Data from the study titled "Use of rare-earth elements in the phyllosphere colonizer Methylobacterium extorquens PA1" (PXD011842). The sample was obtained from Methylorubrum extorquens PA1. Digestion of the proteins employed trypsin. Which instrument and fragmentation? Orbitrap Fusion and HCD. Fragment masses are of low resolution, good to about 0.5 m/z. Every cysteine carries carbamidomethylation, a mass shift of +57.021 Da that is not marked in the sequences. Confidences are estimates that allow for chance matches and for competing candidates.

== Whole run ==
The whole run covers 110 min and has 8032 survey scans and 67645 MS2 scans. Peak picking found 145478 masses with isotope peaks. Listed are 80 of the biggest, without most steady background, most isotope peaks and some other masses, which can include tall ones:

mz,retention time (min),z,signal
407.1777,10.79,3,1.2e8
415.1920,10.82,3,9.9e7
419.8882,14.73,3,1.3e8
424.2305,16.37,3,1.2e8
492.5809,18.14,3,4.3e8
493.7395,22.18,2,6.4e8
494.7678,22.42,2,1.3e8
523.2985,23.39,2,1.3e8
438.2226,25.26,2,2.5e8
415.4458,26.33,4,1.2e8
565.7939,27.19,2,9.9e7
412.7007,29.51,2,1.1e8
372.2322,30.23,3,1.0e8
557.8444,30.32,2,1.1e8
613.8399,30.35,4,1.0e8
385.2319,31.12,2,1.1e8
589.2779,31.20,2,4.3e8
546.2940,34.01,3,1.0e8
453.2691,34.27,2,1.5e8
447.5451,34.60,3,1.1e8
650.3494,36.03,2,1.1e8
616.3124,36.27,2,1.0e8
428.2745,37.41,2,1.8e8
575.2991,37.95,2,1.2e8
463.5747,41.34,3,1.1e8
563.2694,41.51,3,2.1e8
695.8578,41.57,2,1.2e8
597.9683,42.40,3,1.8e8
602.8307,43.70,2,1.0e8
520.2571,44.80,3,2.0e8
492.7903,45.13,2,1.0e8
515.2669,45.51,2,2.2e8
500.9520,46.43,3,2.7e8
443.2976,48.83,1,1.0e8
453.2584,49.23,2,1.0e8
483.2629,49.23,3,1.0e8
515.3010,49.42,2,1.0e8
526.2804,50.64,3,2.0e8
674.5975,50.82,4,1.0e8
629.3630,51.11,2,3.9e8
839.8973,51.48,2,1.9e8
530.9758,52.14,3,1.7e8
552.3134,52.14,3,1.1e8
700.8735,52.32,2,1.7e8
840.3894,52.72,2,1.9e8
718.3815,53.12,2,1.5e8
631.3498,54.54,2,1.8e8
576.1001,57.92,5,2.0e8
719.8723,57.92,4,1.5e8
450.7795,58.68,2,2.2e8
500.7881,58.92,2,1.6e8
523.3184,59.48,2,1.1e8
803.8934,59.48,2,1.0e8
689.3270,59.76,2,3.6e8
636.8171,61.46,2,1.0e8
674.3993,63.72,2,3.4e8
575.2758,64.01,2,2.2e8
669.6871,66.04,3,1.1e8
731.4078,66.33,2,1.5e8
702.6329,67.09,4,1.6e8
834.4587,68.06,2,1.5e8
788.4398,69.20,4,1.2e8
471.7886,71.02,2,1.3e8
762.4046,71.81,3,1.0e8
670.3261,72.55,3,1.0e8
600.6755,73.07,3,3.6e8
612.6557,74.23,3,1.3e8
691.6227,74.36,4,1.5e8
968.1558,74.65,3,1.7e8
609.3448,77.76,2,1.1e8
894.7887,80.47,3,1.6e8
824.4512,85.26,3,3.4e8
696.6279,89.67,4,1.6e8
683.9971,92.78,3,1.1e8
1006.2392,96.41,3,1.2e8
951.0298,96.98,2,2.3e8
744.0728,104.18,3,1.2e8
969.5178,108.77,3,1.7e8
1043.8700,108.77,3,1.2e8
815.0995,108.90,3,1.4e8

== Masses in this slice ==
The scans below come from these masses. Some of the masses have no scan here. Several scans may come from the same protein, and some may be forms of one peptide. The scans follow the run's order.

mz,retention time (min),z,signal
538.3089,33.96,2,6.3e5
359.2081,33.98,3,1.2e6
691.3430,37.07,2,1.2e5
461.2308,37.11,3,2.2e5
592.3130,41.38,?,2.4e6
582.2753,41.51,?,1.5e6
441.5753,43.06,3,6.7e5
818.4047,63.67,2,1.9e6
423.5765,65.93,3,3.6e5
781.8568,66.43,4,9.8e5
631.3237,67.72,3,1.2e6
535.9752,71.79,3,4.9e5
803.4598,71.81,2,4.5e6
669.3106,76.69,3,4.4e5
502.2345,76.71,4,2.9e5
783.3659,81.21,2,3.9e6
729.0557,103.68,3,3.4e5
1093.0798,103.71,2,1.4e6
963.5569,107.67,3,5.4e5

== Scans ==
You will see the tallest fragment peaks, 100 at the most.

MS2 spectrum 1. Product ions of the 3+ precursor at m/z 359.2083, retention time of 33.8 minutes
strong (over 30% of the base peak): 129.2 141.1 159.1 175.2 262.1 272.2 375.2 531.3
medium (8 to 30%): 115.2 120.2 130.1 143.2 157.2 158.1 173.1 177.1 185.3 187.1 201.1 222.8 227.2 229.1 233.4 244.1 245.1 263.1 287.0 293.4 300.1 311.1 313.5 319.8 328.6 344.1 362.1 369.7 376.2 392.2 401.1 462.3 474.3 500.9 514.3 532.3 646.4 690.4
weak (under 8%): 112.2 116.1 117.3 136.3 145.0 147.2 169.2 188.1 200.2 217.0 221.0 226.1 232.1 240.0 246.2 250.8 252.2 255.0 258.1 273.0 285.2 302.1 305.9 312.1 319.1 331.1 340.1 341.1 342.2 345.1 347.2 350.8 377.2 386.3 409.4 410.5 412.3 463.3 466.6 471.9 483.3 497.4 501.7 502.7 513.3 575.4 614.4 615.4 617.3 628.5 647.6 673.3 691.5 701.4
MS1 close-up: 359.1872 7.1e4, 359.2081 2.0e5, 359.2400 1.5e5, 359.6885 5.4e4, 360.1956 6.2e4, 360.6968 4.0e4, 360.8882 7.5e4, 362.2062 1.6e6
Explained peaks: y1 = 175.2, y2 = 262.1, y3 = 375.2, y4 = 462.3, y5 = 575.4, y6 = 690.4, b2 = 145.0, b3 = 258.1, b4 = 386.3, b6 = 614.4, b7 = 701.4, y1-H2O = 157.2, y1-NH3 = 158.1, y2-H2O = 244.1, y3 M+1 = 376.2, y4 M+1 = 463.3, y6 M+1 = 691.5
Match: SGLKDLSISR - near certain

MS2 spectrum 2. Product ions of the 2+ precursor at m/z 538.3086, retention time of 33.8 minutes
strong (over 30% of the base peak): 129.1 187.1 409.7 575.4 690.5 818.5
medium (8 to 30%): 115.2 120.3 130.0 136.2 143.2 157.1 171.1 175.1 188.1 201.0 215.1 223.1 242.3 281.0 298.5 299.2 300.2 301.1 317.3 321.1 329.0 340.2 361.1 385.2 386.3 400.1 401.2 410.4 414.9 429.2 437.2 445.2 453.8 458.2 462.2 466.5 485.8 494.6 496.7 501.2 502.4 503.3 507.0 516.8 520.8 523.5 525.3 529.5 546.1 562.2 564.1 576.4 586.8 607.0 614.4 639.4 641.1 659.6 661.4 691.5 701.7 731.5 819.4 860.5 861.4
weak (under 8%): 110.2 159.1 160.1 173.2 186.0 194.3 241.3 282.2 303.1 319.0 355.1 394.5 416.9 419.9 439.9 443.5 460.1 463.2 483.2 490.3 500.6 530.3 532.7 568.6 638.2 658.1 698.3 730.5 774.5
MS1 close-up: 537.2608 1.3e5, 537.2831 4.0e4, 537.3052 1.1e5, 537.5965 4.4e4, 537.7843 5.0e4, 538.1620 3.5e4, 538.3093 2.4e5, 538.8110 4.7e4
The same neutral mass as scan 1, at another charge and at about the same time. The peaks in common include that scan's b6, y1, y4, y5 and y6.
Explained peaks: y1 = 175.1, y4 = 462.2, y5 = 575.4, y6 = 690.5, y7 = 818.5, y7++ = 409.7, y8++ = 466.5, b5 = 501.2, b6 = 614.4, y1-H2O = 157.1, b5-H2O = 483.2, precursor-H2O++ = 529.5, y4 M+1 = 463.2, y5 M+1 = 576.4, y6 M+1 = 691.5, y7 M+1 = 819.4
Match: SGLKDLSISR - near certain

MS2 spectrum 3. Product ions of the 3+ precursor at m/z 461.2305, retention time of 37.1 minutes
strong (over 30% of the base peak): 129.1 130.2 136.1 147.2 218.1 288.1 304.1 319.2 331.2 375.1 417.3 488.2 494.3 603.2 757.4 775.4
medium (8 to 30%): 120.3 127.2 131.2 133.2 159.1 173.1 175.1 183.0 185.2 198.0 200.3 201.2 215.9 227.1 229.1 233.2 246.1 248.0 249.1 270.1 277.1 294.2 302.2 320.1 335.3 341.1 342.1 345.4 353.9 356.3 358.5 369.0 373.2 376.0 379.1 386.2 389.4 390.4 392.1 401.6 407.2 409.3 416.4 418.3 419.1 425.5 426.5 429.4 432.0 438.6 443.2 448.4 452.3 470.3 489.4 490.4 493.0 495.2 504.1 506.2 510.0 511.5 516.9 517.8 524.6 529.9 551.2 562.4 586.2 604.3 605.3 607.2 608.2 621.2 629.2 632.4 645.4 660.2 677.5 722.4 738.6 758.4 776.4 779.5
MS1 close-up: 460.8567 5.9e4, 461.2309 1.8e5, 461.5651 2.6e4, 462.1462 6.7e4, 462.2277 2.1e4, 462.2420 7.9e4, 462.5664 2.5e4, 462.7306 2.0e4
Explained peaks: y1 = 147.2, y2 = 218.1, y3 = 331.2, y4 = 494.3, y5++ = 304.1, y6 = 722.4, y7 = 779.5, b2 = 288.1, b3 = 417.3, b4 = 488.2, b5 = 603.2, b6 = 660.2, b7 = 775.4, y2-NH3 = 201.2, b2-H2O = 270.1, b5-NH3 = 586.2, a1 or y1-H2O = 129.1, immonium Y = 136.1, b4 M+1 = 489.4, y4 M+1 = 495.2, b5 M+1 = 604.3, b7 M+1 = 776.4
Match: RMEAN[+0.9840]GDIYLAK - near certain

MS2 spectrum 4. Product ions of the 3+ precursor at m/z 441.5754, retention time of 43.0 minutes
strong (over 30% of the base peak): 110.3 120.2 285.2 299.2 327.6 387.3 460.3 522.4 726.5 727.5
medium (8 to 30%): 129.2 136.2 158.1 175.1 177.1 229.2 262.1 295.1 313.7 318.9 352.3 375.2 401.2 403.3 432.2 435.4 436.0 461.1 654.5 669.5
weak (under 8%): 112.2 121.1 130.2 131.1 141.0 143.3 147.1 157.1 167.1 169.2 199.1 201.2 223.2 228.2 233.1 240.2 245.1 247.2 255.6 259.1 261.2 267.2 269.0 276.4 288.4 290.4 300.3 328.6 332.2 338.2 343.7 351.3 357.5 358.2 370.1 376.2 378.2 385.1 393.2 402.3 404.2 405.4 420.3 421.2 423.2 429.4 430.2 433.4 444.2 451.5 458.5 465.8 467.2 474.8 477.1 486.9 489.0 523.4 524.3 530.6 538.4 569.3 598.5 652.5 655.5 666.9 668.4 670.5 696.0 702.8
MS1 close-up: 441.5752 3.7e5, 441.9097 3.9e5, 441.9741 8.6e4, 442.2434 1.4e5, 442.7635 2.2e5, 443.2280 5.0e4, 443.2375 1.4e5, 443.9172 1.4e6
Explained peaks: y1 = 175.1, y2 = 262.1, y3 = 375.2, y4 = 522.4, y5 = 669.5, y6 = 726.5, y7++ = 432.2, b3 = 403.3, b4 = 460.3, b5++ = 299.2, b6 = 654.5, b6++ = 327.6, b7++ = 401.2, y1-NH3 = 158.1, b6-H2O++ = 318.9, a2 = 228.2, immonium H = 110.3, immonium F = 120.2, y3 M+1 = 376.2, b4 M+1 = 461.1, y4 M+1 = 523.4, y5 M+1 = 670.5
Match: RVFGHGFFLSR - near certain

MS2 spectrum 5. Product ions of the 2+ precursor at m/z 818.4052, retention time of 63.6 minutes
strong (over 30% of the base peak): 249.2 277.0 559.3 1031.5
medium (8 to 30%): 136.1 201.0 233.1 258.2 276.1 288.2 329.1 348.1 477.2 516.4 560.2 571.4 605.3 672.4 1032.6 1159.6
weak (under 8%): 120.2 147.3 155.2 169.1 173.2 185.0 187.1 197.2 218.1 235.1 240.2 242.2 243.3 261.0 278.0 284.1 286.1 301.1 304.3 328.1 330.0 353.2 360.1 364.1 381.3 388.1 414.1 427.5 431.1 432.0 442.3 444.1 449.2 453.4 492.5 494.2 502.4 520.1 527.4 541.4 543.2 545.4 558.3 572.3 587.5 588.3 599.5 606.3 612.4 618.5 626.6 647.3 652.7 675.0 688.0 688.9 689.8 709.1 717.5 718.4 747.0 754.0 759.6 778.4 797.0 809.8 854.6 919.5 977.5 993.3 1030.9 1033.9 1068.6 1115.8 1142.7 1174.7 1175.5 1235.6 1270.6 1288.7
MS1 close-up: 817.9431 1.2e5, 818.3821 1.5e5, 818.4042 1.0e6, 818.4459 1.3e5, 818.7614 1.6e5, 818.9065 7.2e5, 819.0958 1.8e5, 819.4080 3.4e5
Explained peaks: y2 = 276.1, y4 = 502.4, y5 = 559.3, y6 = 672.4, y9 = 1031.5, y9++ = 516.4, y10 = 1159.6, y11 = 1288.7, b2 = 277.0, b3 = 348.1, b4 = 477.2, b5 = 605.3, y2-H2O = 258.2, y10-NH3 = 1142.7, y10-H2O++ = 571.4, y11-H2O = 1270.6, b5-NH3 = 588.3, a2 = 249.2, a4 = 449.2, immonium F = 120.2, immonium Y = 136.1, y5 M+1 = 560.2, b5 M+1 = 606.3, y9 M+1 = 1032.6
Match: LYAEQPDFLGPETR - near certain

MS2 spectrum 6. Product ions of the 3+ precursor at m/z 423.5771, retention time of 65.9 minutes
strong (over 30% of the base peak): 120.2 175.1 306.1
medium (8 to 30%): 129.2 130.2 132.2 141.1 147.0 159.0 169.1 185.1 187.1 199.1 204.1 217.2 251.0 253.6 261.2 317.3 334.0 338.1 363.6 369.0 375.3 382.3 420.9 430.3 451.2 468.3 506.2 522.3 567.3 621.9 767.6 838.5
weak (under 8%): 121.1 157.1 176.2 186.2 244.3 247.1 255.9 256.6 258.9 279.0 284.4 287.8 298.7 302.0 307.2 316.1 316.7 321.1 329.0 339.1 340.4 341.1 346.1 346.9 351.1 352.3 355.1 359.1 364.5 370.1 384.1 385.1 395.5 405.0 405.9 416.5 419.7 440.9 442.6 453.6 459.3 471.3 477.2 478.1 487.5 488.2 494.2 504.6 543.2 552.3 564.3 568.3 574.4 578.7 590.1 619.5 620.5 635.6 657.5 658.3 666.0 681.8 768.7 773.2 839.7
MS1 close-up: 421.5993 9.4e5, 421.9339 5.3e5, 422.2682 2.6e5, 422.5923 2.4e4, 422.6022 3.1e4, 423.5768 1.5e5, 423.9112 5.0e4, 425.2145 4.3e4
Explained peaks: y1 = 147.0, y2 = 204.1, y3 = 317.3, y4 = 430.3, y5 = 567.3, y7 = 767.6, y8 = 838.5, y8++ = 419.7, b2 = 334.0, y2-NH3 = 187.1, a2 = 306.1, immonium F = 120.2, immonium W = 159.0, y5 M+1 = 568.3, y7 M+1 = 768.7
Match: FWPASLHIIGK - near certain

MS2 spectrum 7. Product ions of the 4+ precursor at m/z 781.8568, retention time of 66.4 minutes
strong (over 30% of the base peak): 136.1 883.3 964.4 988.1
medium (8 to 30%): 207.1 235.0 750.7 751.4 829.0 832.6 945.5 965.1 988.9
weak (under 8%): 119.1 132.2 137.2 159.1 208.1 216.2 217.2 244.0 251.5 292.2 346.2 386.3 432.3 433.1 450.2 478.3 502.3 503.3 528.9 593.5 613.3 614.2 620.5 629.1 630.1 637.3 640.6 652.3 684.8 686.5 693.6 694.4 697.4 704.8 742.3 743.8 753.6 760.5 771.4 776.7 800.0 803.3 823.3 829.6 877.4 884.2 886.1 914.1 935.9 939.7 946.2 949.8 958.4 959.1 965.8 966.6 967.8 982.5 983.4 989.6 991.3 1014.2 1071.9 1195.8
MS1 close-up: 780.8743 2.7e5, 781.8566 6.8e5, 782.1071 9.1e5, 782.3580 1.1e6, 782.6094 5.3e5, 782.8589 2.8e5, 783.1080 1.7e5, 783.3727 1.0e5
Explained peaks: y4++ = 251.5, y10++ = 528.9, y13++ = 693.6, y14++ = 750.7, y15++ = 832.6, y16++ = 914.1, y17++ = 949.8, y21+++ = 800.0, y22+++ = 829.0, y23+++ = 883.3, y24+++ = 945.5, y25+++ = 964.4, y26+++ = 988.1, b2 = 235.0, b3 = 292.2, a2 = 207.1, a4 = 450.2, immonium Y = 136.1, immonium W = 159.1
Match: YAGWYSVRDEAYYDEAETALGPDGNRR - near certain

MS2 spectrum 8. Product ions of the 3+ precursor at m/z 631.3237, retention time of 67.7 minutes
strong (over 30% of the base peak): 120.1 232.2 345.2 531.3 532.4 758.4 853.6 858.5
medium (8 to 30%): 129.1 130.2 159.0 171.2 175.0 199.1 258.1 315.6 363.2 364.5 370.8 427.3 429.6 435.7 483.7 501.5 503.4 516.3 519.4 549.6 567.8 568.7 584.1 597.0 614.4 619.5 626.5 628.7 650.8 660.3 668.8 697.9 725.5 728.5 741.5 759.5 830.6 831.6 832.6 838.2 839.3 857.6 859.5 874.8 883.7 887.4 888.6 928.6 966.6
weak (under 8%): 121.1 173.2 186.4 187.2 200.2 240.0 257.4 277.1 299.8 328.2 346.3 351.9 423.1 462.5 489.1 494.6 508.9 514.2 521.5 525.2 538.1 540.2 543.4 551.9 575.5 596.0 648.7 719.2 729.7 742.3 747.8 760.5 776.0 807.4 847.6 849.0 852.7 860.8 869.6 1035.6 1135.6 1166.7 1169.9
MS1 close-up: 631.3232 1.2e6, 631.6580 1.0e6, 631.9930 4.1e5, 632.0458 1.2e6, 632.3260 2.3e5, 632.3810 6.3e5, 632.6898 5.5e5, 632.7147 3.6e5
Explained peaks: y1 = 175.0, y2 = 232.2, y3 = 345.2, y3++ = 173.2, y4 = 531.3, y6 = 758.4, y7 = 887.4, y9++ = 575.5, y14++ = 847.6, b2 = 199.1, b5 = 543.4, b6 = 614.4, b8 = 858.5, b8++ = 429.6, b9++ = 503.4, b10++ = 567.8, y3-NH3 = 328.2, a2 = 171.2, immonium F = 120.1, immonium W = 159.0, y4 M+1 = 532.4, y6 M+1 = 759.5
Match: VVKESAEDFEQVWLGR - near certain

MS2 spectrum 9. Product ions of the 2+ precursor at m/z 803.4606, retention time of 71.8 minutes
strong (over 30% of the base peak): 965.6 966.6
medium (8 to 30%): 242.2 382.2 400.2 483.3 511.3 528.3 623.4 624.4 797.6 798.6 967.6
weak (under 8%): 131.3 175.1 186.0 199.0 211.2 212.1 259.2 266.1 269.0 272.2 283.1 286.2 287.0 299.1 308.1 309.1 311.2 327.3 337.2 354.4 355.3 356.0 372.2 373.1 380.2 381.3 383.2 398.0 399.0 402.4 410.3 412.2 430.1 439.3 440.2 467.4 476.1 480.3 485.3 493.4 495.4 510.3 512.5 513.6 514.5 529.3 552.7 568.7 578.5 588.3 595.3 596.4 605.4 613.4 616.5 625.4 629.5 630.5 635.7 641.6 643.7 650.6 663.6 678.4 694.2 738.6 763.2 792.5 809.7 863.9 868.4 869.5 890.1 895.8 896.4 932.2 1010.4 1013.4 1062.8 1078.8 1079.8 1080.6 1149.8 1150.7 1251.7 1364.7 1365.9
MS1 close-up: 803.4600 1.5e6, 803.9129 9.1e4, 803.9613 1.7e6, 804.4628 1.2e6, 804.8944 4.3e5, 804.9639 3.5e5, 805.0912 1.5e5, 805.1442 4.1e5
Explained peaks: y1 = 175.1, y2 = 272.2, y5 = 629.5, y7 = 797.6, y9 = 965.6, y9++ = 483.3, y11 = 1149.8, y14 = 1364.7, b2 = 242.2, b6 = 528.3, b5-H2O = 439.3, b5-NH3 = 440.2, b6-H2O = 510.3, b6-NH3 = 511.3, b7-H2O = 623.4, b9-NH3 = 792.5, a7 = 613.4, b6 M+1 = 529.3, y7 M+1 = 798.6
Match: LQGGTALPAPAPIFPR - near certain

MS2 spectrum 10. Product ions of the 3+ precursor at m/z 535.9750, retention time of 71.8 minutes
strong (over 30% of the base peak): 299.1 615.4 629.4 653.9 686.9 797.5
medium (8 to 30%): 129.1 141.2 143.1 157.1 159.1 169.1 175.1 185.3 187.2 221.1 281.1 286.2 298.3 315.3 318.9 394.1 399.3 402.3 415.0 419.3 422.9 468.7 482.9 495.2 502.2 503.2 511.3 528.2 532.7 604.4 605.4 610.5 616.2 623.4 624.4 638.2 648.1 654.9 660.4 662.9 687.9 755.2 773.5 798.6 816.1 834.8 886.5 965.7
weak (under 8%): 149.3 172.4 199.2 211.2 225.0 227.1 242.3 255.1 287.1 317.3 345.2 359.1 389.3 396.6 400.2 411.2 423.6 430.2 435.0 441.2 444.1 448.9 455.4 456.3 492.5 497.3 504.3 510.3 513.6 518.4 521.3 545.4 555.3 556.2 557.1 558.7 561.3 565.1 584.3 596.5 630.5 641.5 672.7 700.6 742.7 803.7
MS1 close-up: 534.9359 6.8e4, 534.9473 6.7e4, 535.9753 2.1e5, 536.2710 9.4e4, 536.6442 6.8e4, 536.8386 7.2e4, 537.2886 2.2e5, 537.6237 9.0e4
Same neutral mass as scan 9, at another charge and at about the same time. Recurring here: that scan's b2, b6, y1, y5, y7 and y9.
Explained peaks: y1 = 175.1, y3 = 419.3, y5 = 629.4, y5++ = 315.3, y6 = 700.6, y7 = 797.5, y7++ = 399.3, y8++ = 435.0, y9 = 965.7, y13++ = 653.9, b2 = 242.3, b3 = 299.1, b6 = 528.2, b7 = 641.5, y1-H2O = 157.1, y2-NH3 = 255.1, y3-NH3 = 402.3, b6-H2O = 510.3, b6-NH3 = 511.3, b7-H2O = 623.4, y5 M+1 = 630.5, y7 M+1 = 798.6
Match: LQGGTALPAPAPIFPR - near certain

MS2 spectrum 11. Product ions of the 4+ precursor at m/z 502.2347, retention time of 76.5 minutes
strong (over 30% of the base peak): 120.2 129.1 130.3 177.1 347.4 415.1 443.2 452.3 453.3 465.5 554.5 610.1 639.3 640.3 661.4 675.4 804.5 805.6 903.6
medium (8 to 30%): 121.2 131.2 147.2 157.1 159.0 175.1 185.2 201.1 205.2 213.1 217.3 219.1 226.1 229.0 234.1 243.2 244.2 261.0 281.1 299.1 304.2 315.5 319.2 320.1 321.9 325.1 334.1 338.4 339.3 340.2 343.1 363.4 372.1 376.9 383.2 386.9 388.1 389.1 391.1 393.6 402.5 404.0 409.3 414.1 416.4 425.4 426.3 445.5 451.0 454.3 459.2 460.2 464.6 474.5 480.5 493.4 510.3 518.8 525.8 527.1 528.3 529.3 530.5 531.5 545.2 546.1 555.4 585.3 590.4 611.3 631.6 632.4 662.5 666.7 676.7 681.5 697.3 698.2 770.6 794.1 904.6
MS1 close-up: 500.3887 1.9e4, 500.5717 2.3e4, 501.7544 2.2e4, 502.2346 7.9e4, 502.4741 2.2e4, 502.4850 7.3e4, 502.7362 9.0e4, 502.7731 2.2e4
Explained peaks: y1 = 147.2, y4 = 528.3, y5 = 675.4, y6 = 804.5, y7 = 903.6, y7++ = 452.3, y9++ = 554.5, b3 = 340.2, b4 = 453.3, b5 = 510.3, b6 = 639.3, y1-H2O = 129.1, y2-NH3 = 243.2, a2 = 175.1, immonium F = 120.2, b4 M+1 = 454.3, b6 M+1 = 640.3, y6 M+1 = 805.6, y7 M+1 = 904.6
Match: DSHLGEMEGFVEFHMLK - near certain

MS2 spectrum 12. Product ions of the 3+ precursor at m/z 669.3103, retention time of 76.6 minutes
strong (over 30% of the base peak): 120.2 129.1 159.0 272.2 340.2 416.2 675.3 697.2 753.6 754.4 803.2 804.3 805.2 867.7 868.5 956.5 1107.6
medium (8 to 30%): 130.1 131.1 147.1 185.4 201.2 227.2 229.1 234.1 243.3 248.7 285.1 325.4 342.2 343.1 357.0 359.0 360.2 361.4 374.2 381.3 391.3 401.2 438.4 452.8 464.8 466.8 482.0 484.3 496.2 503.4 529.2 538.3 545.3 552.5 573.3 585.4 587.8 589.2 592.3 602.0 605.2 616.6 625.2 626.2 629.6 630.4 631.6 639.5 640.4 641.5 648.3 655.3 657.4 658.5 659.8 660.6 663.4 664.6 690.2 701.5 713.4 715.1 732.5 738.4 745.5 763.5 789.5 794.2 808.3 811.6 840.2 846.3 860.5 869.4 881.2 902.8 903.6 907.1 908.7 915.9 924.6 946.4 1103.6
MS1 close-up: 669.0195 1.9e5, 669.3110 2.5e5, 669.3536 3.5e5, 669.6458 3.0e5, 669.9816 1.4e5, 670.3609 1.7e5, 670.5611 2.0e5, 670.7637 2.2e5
Same neutral mass as scan 11, in a different charge state and at about the same time. Recurring here: that scan's b3, y1, y5, y6 and y7.
Explained peaks: y1 = 147.1, y3 = 391.3, y5 = 675.3, y6 = 804.3, y7 = 903.6, y9 = 1107.6, y15++ = 902.8, b3 = 340.2, b4++ = 227.2, b9 = 956.5, b10 = 1103.6, b10++ = 552.5, b11++ = 602.0, y1-H2O = 129.1, y5-H2O or b12-H2O++ = 657.4, immonium F = 120.2, y6 M+1 = 805.2
Match: DSHLGEMEGFVEFHMLK - near certain

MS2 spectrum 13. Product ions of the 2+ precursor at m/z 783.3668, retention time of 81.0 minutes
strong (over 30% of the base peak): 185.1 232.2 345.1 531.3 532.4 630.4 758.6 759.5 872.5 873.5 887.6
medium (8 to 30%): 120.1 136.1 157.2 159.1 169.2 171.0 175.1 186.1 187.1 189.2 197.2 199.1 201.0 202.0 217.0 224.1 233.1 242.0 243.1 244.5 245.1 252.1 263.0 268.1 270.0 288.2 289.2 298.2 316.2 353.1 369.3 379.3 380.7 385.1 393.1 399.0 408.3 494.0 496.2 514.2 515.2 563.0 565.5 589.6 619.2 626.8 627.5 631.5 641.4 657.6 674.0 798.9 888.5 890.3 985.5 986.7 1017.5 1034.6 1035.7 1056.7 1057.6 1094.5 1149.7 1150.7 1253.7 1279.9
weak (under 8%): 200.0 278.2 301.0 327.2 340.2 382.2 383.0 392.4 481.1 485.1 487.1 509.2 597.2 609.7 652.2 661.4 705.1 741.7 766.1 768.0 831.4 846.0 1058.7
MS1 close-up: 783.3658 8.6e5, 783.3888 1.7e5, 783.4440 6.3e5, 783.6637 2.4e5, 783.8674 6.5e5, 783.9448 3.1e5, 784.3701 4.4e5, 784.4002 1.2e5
Relative to scan 8, the neutral mass is about 326.23 Da lighter. Shared peaks include scan 8's y1, y2, y3, y4, y6 and y7. Moved by the same mass: that scan's b5 to 217.0 (b2 here), b6 to 288.2 (b3 here).
Explained peaks: y1 = 175.1, y2 = 232.2, y3 = 345.1, y4 = 531.3, y5 = 630.4, y6 = 758.6, y7 = 887.6, y8 = 1034.6, y9 = 1149.7, b2 = 217.0, b3 = 288.2, b9 = 1035.7, y1-H2O = 157.2, b2-H2O = 199.1, b5-H2O = 514.2, b6-H2O = 661.4, a2 = 189.2, b9-H2O or y8-NH3 = 1017.5, immonium F = 120.1, immonium W = 159.1, b5-H2O M+1 = 515.2, y7 M+1 = 888.5
Match: ESAEDFEQVWLGR - near certain

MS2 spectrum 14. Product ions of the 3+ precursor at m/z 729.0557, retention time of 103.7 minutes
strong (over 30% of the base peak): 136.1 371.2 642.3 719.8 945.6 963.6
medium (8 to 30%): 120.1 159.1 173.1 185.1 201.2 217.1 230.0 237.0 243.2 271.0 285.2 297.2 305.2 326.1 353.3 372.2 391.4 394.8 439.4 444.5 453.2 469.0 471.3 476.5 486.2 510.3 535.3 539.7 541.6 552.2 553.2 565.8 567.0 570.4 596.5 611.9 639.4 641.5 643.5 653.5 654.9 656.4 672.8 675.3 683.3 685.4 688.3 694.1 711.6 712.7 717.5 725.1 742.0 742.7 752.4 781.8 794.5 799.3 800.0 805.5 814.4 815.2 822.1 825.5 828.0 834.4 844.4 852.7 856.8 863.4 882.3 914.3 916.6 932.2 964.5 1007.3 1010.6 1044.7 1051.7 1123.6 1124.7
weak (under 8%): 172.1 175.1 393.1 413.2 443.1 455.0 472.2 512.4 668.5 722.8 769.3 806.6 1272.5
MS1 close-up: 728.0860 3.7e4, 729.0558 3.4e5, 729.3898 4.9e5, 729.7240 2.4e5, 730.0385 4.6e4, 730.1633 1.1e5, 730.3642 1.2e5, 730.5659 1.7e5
Explained peaks: y1 = 175.1, y3 = 371.2, y4 = 486.2, y6 = 642.3, y7 = 805.5, y9 = 963.6, b2 = 201.2, b5 = 471.3, b6 = 570.4, b7 = 685.4, b10 = 1010.6, b11 = 1123.6, b12++ = 611.9, y3-H2O = 353.3, y9-H2O = 945.6, b7-NH3 = 668.5, immonium Y = 136.1, b5 M+1 = 472.2, y6 M+1 = 643.5, y7 M+1 = 806.6
Match: SLGNVVDPLDLVGTYGVDPVR - near certain

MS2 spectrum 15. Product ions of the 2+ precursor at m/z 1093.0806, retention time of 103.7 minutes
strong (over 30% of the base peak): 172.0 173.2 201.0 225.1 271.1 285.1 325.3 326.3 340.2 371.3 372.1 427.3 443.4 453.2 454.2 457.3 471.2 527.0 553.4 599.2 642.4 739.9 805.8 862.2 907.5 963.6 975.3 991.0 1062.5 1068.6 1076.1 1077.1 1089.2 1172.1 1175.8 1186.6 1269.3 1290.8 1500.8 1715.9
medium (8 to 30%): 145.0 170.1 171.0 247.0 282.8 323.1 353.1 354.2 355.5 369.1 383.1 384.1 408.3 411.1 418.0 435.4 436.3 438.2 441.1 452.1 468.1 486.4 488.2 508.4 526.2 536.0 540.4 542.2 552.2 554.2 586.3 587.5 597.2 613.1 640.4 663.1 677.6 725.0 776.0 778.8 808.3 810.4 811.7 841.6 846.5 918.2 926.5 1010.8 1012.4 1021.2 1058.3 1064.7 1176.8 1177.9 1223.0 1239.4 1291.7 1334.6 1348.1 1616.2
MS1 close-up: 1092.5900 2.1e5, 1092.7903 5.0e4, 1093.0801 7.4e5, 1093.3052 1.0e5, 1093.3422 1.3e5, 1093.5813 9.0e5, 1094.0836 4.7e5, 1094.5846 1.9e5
The same neutral mass as scan 14, at another charge and at about the same time. Recurring here: that scan's b2, b5, y3, y4, y6 and y9.
Explained peaks: y3 = 371.3, y4 = 486.4, y6 = 642.4, y9 = 963.6, y10 = 1062.5, y11 = 1175.8, y12 = 1290.8, y14 = 1500.8, y17++ = 907.5, b2 = 201.0, b5 = 471.2, y3-H2O = 353.1, b5-H2O = 453.2, b5-NH3 = 454.2, b6-H2O = 552.2, b6-NH3 = 553.4, a2 = 173.2, y11 M+1 = 1176.8, y12 M+1 = 1291.7
Match: SLGNVVDPLDLVGTYGVDPVR - near certain

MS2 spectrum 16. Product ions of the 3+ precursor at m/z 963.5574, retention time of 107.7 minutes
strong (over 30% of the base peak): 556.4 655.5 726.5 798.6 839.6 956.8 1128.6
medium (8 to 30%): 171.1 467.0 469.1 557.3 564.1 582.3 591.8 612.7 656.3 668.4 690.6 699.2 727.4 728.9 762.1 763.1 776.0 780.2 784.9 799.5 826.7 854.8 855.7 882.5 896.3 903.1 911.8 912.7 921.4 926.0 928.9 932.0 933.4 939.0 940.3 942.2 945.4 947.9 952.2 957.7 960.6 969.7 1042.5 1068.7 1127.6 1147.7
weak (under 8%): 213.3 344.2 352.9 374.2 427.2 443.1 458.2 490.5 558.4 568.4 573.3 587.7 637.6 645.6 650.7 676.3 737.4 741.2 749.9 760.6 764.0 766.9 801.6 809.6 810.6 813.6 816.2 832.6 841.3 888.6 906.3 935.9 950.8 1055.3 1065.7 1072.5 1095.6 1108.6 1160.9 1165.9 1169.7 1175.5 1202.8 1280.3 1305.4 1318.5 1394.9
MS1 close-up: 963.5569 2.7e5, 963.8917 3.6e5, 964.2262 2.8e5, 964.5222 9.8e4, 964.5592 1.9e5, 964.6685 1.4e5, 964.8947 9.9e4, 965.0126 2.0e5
Explained peaks: y5 = 556.4, y6 = 655.5, y7 = 726.5, y8 = 839.6, b10 = 1127.6, b13++ = 699.2, b16++ = 798.6, b18++ = 911.8
Match: RVGLMVQPFVPTAGAALLDLLAVPVNAR - near certain

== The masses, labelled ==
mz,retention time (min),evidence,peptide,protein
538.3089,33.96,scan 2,SGLKDLSISR,metG
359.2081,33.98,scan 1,SGLKDLSISR,metG
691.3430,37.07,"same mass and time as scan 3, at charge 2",RMEAN[+0.9840]GDIYLAK,metG
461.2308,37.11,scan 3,RMEAN[+0.9840]GDIYLAK,metG
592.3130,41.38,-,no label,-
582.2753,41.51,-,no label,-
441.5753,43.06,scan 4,RVFGHGFFLSR,metG
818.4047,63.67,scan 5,LYAEQPDFLGPETR,metG
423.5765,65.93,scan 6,FWPASLHIIGK,metG
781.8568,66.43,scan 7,YAGWYSVRDEAYYDEAETALGPDGNRR,metG
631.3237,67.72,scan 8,VVKESAEDFEQVWLGR,Antibiotic biosynthesis monooxygenase (A0A1S1P6U2)
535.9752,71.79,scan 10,LQGGTALPAPAPIFPR,metG
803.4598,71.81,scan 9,LQGGTALPAPAPIFPR,metG
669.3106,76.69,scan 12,DSHLGEMEGFVEFHMLK,Antibiotic biosynthesis monooxygenase (A0A1S1P6U2)
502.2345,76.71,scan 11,DSHLGEMEGFVEFHMLK,Antibiotic biosynthesis monooxygenase (A0A1S1P6U2)
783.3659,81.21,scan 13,ESAEDFEQVWLGR,Antibiotic biosynthesis monooxygenase (A0A1S1P6U2)
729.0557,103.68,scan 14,SLGNVVDPLDLVGTYGVDPVR,metG
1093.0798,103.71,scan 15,SLGNVVDPLDLVGTYGVDPVR,metG
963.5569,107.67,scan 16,RVGLMVQPFVPTAGAALLDLLAVPVNAR,metG

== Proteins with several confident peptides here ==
- Scans 1, 2, 3, 4, 5, 6, 7, 9, 10, 14, 15 and 16: 9 peptides of Methionine--tRNA ligase (metG, A0A2N9AL13, Methylorubrum extorquens). These scans cover residues 116-154, 184-197, 207-216, 259-269, 293-303, 310-330, 461-488 and 499-514 of its 522 residues.
- Scans 8, 11, 12 and 13: 3 peptides of Antibiotic biosynthesis monooxygenase (BK022_06190, A0A1S1P6U2, Methylorubrum extorquens). These scans cover residues 10-42 of its 111 residues.